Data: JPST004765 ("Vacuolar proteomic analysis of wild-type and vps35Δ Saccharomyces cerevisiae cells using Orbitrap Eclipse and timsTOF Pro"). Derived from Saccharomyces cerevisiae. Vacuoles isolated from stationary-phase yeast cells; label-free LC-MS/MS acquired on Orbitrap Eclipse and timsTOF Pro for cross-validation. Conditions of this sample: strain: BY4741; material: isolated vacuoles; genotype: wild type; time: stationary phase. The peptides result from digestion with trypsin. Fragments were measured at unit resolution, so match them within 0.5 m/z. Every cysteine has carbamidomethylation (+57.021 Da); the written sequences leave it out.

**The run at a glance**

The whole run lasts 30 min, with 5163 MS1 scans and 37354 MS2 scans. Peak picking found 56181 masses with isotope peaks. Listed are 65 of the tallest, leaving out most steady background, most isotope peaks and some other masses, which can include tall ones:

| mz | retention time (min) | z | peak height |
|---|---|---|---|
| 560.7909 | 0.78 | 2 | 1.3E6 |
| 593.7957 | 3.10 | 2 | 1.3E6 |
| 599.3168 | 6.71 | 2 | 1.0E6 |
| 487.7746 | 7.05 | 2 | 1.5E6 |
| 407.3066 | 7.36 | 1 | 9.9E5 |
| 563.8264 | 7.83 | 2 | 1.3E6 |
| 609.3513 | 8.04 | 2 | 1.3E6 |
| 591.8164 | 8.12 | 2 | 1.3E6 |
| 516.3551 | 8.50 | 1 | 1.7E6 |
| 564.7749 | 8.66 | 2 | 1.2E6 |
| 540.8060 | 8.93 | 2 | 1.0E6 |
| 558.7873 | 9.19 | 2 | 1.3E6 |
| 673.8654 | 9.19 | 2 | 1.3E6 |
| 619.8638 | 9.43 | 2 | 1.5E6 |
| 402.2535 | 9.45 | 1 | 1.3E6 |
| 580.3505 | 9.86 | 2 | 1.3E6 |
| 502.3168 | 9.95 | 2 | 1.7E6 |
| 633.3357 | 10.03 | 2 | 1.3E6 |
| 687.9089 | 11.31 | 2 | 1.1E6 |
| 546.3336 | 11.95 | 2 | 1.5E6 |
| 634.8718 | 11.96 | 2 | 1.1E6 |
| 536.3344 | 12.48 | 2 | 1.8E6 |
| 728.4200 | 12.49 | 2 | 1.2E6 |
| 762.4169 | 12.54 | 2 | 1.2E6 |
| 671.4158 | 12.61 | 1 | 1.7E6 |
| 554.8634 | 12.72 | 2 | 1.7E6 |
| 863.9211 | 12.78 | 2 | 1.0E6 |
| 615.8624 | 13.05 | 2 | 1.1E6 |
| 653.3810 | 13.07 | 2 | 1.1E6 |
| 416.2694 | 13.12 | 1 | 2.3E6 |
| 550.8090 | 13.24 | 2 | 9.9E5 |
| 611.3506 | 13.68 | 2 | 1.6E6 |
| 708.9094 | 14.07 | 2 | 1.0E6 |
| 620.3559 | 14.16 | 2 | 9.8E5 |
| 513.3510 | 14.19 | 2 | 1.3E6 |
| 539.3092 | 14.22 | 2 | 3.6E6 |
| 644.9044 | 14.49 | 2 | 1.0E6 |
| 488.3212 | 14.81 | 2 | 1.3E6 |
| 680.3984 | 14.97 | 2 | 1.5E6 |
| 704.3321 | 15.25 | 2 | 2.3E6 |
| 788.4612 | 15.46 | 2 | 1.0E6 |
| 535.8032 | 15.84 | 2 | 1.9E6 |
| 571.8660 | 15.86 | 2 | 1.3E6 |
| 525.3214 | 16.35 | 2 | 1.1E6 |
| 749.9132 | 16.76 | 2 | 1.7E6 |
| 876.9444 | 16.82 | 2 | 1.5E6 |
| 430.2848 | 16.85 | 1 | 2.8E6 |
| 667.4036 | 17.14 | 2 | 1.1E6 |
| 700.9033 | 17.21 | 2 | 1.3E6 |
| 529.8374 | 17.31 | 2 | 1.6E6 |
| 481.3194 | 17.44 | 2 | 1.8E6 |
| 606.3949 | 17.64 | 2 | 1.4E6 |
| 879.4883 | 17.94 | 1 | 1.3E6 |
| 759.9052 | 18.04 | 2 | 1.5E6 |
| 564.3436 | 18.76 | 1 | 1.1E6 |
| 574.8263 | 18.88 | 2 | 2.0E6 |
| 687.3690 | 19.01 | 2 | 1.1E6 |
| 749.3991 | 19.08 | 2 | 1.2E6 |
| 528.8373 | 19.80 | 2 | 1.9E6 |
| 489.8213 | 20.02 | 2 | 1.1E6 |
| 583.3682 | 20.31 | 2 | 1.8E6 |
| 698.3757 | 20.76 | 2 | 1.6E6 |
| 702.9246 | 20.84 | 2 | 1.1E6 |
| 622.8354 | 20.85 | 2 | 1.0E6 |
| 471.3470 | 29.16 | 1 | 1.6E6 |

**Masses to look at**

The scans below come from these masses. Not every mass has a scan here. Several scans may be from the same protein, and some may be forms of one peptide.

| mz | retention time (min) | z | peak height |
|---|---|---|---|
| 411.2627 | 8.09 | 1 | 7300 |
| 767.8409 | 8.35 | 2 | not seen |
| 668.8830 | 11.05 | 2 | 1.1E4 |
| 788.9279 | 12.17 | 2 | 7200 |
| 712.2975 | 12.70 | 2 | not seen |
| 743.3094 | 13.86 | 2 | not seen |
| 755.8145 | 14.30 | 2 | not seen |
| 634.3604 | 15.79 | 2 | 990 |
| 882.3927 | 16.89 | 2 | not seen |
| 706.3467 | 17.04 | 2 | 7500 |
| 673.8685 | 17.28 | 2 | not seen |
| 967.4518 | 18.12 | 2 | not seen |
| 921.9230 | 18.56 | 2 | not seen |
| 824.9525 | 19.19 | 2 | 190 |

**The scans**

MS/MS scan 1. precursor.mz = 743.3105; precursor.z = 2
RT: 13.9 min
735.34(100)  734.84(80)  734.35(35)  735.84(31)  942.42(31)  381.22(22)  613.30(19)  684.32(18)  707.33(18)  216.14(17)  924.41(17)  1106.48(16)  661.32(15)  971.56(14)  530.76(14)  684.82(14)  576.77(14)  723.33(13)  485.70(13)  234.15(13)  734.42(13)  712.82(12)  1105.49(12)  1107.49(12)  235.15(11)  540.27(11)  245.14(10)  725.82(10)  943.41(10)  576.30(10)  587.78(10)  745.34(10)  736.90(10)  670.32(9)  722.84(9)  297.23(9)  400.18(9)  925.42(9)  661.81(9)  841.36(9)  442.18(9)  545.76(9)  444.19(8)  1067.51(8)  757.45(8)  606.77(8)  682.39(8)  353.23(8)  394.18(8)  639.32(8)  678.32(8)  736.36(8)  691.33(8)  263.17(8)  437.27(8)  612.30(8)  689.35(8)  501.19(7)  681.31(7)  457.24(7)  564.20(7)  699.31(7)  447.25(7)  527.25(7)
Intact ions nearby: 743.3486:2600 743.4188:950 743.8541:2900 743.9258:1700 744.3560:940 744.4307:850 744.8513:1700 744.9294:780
What each peak is: y2-H2O 216.14 | y2 234.15 | y3 381.22 | y4-NH3 527.25 | b6 639.32 | parent-H2O++ 734.35 | b8 841.36 | b9-H2O 924.41 | b9-H2O iso1 925.42 | b9 942.42 | b9 iso1 943.41 | b10 1105.49
Proposed peptides: {"SDLDAHSDTYFNT": "99%"}
Source protein: D-lactate dehydrogenase [cytochrome] 1, mitochondrial (DLD1, P32891)

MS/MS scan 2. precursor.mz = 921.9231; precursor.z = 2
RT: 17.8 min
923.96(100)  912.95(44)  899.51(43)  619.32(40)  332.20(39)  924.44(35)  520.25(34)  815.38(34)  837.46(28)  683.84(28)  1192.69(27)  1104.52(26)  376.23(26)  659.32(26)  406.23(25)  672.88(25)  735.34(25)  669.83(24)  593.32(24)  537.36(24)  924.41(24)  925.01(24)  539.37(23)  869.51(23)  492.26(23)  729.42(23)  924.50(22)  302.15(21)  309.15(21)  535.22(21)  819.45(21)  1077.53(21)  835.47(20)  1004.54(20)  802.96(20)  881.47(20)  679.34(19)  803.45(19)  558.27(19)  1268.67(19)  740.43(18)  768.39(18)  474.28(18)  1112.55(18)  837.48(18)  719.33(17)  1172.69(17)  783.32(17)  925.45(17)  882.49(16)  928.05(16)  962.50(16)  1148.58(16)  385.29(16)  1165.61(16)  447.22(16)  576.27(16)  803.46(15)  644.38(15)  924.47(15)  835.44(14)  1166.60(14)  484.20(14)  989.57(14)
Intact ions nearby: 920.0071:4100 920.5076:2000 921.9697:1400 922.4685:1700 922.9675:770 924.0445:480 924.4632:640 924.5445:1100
What each peak is: b3 332.20 | b4 447.22 | b5-H2O 558.27 | b5 576.27 | b6-H2O 659.32 | y6 768.39 | y7 881.47 | parent-H2O++ 912.95 | b9 962.50 | y10-H2O 1148.58
Proposed peptides: {"PFSDETGDIIDSEVYR": "60%"}
Source protein: Mitochondrial inner membrane m-AAA protease component YTA12 (YTA12, P40341), if the peptide is right

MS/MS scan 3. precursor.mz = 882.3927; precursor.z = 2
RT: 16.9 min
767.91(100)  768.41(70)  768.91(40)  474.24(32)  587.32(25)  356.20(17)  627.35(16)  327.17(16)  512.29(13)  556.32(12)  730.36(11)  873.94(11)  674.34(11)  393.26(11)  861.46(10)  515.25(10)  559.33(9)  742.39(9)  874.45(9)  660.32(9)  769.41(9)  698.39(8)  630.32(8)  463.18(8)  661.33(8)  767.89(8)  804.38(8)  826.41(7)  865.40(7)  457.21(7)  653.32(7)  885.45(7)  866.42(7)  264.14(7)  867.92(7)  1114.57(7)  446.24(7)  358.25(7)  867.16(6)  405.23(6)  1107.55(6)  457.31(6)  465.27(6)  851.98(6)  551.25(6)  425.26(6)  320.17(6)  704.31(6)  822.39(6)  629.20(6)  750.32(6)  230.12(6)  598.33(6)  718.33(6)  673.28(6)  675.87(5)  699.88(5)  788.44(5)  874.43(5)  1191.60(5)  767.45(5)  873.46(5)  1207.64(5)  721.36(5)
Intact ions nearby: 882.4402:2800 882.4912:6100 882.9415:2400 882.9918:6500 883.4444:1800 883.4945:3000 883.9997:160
What each peak is: b2 230.12 | b3 327.17 | y3 393.26 | a4 446.24 | b4-NH3 457.21 | b4 474.24 | y4 556.32 | a5 559.33 | b5 587.32 | y5 627.35 | b6 674.34 | y6 698.39 | y13++ 767.91 | b7 788.44 | y7 861.46 | parent-H2O++ 873.46 | b8-H2O 885.45 | b11-NH3 1191.60
Proposed peptides: {"NDPFISNDYAAYM(+15.99)VK": "90%"}
Source protein: Glyceraldehyde-3-phosphate dehydrogenase 1 (TDH1, P00360)

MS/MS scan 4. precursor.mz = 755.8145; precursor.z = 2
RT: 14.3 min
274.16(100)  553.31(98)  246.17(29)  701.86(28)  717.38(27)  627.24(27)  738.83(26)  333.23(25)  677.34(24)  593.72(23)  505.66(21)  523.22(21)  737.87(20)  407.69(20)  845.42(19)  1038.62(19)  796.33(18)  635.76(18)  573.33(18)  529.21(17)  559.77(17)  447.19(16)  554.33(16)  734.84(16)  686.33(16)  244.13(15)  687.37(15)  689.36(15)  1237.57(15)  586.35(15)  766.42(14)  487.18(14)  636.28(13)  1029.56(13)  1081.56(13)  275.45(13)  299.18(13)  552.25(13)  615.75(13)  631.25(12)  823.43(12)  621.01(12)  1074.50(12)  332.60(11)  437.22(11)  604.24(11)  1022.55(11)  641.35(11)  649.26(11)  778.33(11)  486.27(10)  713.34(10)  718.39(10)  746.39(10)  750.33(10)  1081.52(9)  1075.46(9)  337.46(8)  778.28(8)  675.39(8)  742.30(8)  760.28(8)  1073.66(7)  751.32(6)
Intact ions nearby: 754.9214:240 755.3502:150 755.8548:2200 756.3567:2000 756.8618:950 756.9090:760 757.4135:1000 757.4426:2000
What each peak is: y2 or a2 246.17 | b2 274.16 | y3 333.23 | b3 437.22 | b4 552.25 | y5 553.31 | y5 iso1 554.33 | b5-NH3 649.26 | b6-NH3 778.33 | y7 845.42 | y9 1074.50 | y9 iso1 1075.46 | y10 1237.57
Proposed peptides: {"SWYDNEYGYSAR": "99%"}
Source protein: Glyceraldehyde-3-phosphate dehydrogenase 1 (TDH1, P00360)

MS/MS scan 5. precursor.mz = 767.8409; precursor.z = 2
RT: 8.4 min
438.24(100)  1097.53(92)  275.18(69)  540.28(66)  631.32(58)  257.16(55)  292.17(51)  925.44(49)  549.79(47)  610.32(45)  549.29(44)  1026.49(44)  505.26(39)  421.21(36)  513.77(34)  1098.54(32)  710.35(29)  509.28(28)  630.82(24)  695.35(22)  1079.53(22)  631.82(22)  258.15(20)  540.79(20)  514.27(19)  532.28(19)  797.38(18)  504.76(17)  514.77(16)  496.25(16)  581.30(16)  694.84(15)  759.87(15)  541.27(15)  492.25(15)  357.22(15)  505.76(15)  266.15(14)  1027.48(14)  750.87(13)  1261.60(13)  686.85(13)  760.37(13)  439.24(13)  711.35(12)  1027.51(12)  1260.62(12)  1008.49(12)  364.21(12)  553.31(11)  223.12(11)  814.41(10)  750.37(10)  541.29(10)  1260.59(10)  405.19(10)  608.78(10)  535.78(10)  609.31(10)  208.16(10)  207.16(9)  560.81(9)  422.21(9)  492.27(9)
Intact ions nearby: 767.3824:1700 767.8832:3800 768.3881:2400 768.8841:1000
What each peak is: y2-H2O 257.16 | y2 275.18 | b3 357.22 | y3-NH3 421.21 | y3-NH3 iso1 422.21 | y3 438.24 | y3 iso1 439.24 | y4-NH3 492.25 | y4 509.28 | b9++ 513.77 | b10++ 549.29 | a5 553.31 | b5 581.30 | y5 610.32 | b11++ 630.82 | b6 710.35 | b6 iso1 711.35 | b7 797.38 | b8 925.44 | b9-H2O 1008.49 | b9 1026.49 | b9 iso1 1027.48 | b10-H2O 1079.53 | b10 1097.53 | b10 iso1 1098.54 | b11 1260.62
Proposed peptides: {"DQLSHESQTAYQQ": "99%"}
Source protein: Endonuclease NBR9 (NBR9, Q08954)

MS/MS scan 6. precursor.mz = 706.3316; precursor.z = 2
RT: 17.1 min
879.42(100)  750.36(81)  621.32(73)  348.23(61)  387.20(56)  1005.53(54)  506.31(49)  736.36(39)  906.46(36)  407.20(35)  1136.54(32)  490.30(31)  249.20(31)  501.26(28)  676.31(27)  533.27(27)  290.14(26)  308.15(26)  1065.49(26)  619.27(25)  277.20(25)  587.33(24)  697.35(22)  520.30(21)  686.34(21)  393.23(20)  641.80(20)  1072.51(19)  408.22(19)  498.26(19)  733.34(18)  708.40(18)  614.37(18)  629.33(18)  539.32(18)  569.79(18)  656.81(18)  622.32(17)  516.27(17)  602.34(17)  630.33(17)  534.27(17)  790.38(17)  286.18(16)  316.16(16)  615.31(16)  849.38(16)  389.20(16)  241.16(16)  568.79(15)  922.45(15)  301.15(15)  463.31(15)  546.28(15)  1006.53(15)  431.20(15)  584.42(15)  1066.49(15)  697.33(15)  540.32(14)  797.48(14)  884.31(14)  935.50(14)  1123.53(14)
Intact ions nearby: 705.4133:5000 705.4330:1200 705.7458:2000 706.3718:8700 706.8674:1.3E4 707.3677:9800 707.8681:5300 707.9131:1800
What each peak is: none
Proposed peptides: not identified

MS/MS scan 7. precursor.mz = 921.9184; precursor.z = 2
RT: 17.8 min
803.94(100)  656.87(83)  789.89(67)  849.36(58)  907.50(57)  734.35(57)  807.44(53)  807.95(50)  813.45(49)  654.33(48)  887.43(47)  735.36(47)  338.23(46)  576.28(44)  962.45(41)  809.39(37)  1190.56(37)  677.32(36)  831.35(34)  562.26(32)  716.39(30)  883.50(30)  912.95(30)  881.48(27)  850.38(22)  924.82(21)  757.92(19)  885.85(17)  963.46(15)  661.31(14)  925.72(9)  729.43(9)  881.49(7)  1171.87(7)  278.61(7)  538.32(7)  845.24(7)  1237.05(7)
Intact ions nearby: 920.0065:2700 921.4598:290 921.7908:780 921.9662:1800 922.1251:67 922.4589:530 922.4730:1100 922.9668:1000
What each peak is: y2 338.23 | b5 576.28 | b6 677.32 | b7-H2O 716.39 | b7 734.35 | b8-H2O 831.35 | b8 849.36 | b8 iso1 850.38 | y7 881.48 | parent-H2O++ 912.95 | b9 962.45 | b9 iso1 963.46 | b11 1190.56
Proposed peptides: {"PFSDETGDIIDSEVYR": "65%"}
Source protein: Mitochondrial inner membrane m-AAA protease component YTA12 (YTA12, P40341), if the peptide is right

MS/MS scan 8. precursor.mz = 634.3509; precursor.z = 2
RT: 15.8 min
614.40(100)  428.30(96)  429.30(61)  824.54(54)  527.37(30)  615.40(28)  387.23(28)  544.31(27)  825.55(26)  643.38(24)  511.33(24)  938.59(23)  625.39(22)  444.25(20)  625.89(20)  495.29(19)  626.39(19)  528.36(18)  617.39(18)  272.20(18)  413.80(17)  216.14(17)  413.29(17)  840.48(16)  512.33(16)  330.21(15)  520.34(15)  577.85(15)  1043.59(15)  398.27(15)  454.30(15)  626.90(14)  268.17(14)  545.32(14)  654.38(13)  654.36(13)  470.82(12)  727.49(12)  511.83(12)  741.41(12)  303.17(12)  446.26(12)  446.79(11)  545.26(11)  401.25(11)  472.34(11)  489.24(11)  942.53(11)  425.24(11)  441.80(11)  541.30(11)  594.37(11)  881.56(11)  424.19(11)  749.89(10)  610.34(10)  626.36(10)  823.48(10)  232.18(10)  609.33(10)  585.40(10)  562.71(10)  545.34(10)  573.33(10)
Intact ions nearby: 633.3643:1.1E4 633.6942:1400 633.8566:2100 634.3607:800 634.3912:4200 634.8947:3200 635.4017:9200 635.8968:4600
What each peak is: y2 232.18 | b3 330.21 | b4 387.23 | y4 428.30 | b5 444.25 | y11++ 520.34 | y5 527.37 | b6 541.30 | y12++ 577.85 | y6 614.40 | y6 iso1 615.40 | parent-H2O++ 625.39 | b7 654.38 | y7 727.49 | b8 741.41 | y8 824.54 | y8 iso1 825.55 | b9 840.48 | y9 881.56 | y10 938.59
Proposed peptides: {"LDTGGPISVPVGR": "99%"}
Source protein: ATP synthase subunit beta, mitochondrial (ATP2, P00830)

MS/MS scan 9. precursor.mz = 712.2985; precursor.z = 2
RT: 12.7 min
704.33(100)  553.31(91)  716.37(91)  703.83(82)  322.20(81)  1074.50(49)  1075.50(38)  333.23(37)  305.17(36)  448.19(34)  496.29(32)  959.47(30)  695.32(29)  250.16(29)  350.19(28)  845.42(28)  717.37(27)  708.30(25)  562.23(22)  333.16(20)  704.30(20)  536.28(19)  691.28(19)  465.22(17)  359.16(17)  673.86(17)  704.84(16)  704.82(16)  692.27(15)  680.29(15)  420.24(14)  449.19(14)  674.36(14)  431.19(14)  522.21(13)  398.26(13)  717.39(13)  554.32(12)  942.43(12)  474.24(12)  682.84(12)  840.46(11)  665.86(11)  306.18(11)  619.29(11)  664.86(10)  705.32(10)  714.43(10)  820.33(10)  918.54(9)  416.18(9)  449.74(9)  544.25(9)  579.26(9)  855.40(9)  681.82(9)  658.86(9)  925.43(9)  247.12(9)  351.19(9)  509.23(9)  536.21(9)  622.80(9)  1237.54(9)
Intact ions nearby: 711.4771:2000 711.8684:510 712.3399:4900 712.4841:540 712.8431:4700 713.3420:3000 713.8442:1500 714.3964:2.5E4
Relative to scan 4, the neutral mass is about 87.03 Da lighter. Recurring here: that scan's y3, y5, y7, y9 and y10. Moved by the same mass: scan 4's b3 to 350.19 (b2 here), b4 to 465.22 (b3 here).
What each peak is: a2 322.20 | y3 333.23 | b2 350.19 | b2 iso1 351.19 | b3 465.22 | y4 496.29 | y5-NH3 536.28 | y5 553.31 | y5 iso1 554.32 | b4-NH3 562.23 | b4 579.26 | y10++ 619.29 | a5 680.29 | b5-NH3 691.28 | b5 708.30 | y6 716.37 | y6 iso1 717.37 | y7 845.42 | y8-NH3 942.43 | y8 959.47 | y9 1074.50 | y9 iso1 1075.50 | y10 1237.54
Proposed peptides: {"WYDNEYGYSAR": "99%"}
Source protein: Glyceraldehyde-3-phosphate dehydrogenase 1 (TDH1, P00360)

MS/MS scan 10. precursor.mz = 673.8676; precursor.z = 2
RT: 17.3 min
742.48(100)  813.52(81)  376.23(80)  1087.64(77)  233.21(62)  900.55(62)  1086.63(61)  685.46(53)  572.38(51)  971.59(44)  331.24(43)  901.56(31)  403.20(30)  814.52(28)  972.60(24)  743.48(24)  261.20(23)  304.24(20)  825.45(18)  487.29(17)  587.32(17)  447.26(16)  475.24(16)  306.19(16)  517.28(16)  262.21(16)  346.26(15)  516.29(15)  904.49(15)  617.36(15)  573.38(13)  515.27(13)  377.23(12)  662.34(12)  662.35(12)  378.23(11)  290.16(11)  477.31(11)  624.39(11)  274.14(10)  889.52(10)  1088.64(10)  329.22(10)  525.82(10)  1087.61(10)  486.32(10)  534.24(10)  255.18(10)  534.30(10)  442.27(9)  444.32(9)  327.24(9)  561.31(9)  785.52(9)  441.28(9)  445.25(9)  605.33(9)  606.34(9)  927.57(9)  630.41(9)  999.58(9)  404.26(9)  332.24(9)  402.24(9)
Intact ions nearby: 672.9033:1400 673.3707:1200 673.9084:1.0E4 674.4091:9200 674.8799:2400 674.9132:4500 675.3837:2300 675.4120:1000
What each peak is: a2 233.21 | b2 261.20 | y3 331.24 | b3 376.23 | b3 iso1 377.23 | y4 444.32 | b4 447.26 | y10++ 486.32 | b5-H2O 516.29 | b5 534.24 | y5 572.38 | y5 iso1 573.38 | b6-H2O 587.32 | b6 605.33 | y12++ 617.36 | b7 662.34 | y6 685.46 | y7 742.48 | y7 iso1 743.48 | y8 813.52 | y8 iso1 814.52 | y9 900.55 | y9 iso1 901.56 | y10 971.59 | y10 iso1 972.60 | b10-NH3 999.58 | y11 1086.63 | y11 iso1 1087.61
Proposed peptides: {"IFDASAGIQLSPK": "99%"}
Source protein: Glyceraldehyde-3-phosphate dehydrogenase 1 (TDH1, P00360) (or a close relative)

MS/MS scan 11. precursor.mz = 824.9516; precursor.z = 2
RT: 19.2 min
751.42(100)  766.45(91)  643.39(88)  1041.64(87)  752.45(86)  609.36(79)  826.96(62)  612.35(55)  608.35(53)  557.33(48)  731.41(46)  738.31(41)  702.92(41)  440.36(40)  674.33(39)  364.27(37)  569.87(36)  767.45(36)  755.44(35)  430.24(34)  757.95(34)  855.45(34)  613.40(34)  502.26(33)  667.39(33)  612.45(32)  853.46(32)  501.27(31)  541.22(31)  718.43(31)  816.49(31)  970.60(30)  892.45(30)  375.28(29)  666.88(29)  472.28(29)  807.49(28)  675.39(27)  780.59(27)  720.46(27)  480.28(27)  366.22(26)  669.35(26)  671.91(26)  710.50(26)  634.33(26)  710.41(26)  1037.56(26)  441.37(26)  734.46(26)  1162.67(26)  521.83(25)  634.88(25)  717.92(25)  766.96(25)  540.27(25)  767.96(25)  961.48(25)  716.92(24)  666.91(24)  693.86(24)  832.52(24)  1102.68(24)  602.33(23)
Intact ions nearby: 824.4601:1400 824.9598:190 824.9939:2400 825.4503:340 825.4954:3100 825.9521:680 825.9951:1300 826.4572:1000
What each peak is: y3 364.27 | b4 440.36 | y5 608.35 | b6 612.35 | b14++ 716.92 | y7 766.45 | y8 853.46 | b10 970.60 | y10 1037.56 | b11 1041.64
Proposed peptides: {"KVVITAPSSSAPM(+15.99)FVV": "99%"}
Source protein: Glyceraldehyde-3-phosphate dehydrogenase 1 (TDH1, P00360)

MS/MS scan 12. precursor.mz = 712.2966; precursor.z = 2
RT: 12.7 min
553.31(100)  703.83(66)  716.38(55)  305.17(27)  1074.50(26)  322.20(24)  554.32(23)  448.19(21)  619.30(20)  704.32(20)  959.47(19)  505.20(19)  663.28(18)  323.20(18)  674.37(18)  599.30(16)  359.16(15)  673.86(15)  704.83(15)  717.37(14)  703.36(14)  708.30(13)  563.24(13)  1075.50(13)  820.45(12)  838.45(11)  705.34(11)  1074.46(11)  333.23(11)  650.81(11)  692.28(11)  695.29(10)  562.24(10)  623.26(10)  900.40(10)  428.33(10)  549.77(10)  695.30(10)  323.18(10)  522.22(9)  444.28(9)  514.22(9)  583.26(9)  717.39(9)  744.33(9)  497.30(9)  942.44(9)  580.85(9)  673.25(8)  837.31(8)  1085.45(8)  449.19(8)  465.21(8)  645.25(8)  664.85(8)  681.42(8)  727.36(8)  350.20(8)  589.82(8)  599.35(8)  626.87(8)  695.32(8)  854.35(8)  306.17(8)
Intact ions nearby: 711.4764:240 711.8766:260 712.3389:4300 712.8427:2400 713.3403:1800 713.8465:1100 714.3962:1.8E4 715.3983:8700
Same precursor as scan 9 and at about the same time. Recurring here: that scan's b3, b5, y3, y5, y6, y8, y9 and y10++.
What each peak is: a2 322.20 | y3 333.23 | b2 350.20 | b3 465.21 | y5 553.31 | y5 iso1 554.32 | b4-NH3 562.24 | y10++ 619.30 | parent-H2O++ 703.36 | b5 708.30 | y6 716.38 | y6 iso1 717.37 | b6-NH3 854.35 | a7 900.40 | y8-NH3 942.44 | y8 959.47 | y9 1074.50 | y9 iso1 1075.50
Proposed peptides: {"WYDNEYGYSAR": "99%"}
Source protein: Glyceraldehyde-3-phosphate dehydrogenase 1 (TDH1, P00360)

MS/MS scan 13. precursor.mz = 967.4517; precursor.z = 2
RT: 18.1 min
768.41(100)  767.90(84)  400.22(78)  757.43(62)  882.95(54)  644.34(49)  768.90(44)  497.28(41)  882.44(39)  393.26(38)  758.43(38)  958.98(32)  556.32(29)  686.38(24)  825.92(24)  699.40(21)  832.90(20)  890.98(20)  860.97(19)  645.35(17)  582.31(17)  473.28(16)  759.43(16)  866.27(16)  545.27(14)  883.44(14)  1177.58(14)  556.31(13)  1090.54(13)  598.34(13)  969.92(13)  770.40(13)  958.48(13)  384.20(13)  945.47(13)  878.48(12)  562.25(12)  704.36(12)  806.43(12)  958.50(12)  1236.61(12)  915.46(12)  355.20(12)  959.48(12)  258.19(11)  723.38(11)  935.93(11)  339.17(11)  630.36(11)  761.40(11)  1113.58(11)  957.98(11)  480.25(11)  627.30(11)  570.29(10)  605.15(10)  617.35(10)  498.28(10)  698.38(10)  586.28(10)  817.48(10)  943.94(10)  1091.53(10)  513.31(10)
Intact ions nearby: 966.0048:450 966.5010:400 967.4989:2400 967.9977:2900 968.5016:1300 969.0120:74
Compared with scan 3, this peptide measures about 170.12 Da heavier. The peaks in common include that scan's y3, y4, y6 and y13++. Shifted by that mass: that scan's b2 to 400.22 (b4 here), b3 to 497.28 (b5 here), b4 to 644.34 (b6 here), b5 to 757.43 (b7 here).
What each peak is: y3 393.26 | b4 400.22 | b5-NH3 480.25 | b5 497.28 | b5 iso1 498.28 | y4 556.32 | b6-NH3 or y5 627.30 | b6 644.34 | b6 iso1 645.35 | y6 698.38 | b7 757.43 | b7 iso1 758.43 | y13++ 767.90 | y15++ 882.44 | y9 1090.54 | y9 iso1 1091.53 | y10 1177.58 | b11 1236.61
Proposed peptides: {"AVNDPFISNDYAAYM(+15.99)VK": "99%"}
Source protein: Glyceraldehyde-3-phosphate dehydrogenase 1 (TDH1, P00360)

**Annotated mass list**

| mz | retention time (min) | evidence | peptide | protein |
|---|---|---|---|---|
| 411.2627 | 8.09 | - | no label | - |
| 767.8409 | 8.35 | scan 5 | DQLSHESQTAYQQ | NBR9 |
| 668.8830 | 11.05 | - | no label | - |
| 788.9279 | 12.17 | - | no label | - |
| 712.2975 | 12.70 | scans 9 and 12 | WYDNEYGYSAR | TDH1 |
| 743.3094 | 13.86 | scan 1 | SDLDAHSDTYFNT | DLD1 |
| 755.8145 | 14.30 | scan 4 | SWYDNEYGYSAR | TDH1 |
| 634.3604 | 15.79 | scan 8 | LDTGGPISVPVGR | ATP2 |
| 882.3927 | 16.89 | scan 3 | NDPFISNDYAAYM(+15.99)VK | TDH1 |
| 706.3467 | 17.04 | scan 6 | no label | - |
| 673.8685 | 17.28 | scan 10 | IFDASAGIQLSPK | TDH1 (or a close relative) |
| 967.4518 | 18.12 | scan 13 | AVNDPFISNDYAAYM(+15.99)VK | TDH1 |
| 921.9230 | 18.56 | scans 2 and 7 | PFSDETGDIIDSEVYR (uncertain) | YTA12, if the peptide is right |
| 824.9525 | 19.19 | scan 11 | KVVITAPSSSAPM(+15.99)FVV | TDH1 |

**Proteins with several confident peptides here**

- Scans 3, 4, 9, 10, 11, 12 and 13: 6 peptides of Glyceraldehyde-3-phosphate dehydrogenase 1 (TDH1, P00360). These scans cover residues 30-46, 116-131, 292-304 and 310-321 of its 332 residues. 1 of the peptides could also come from a close relative.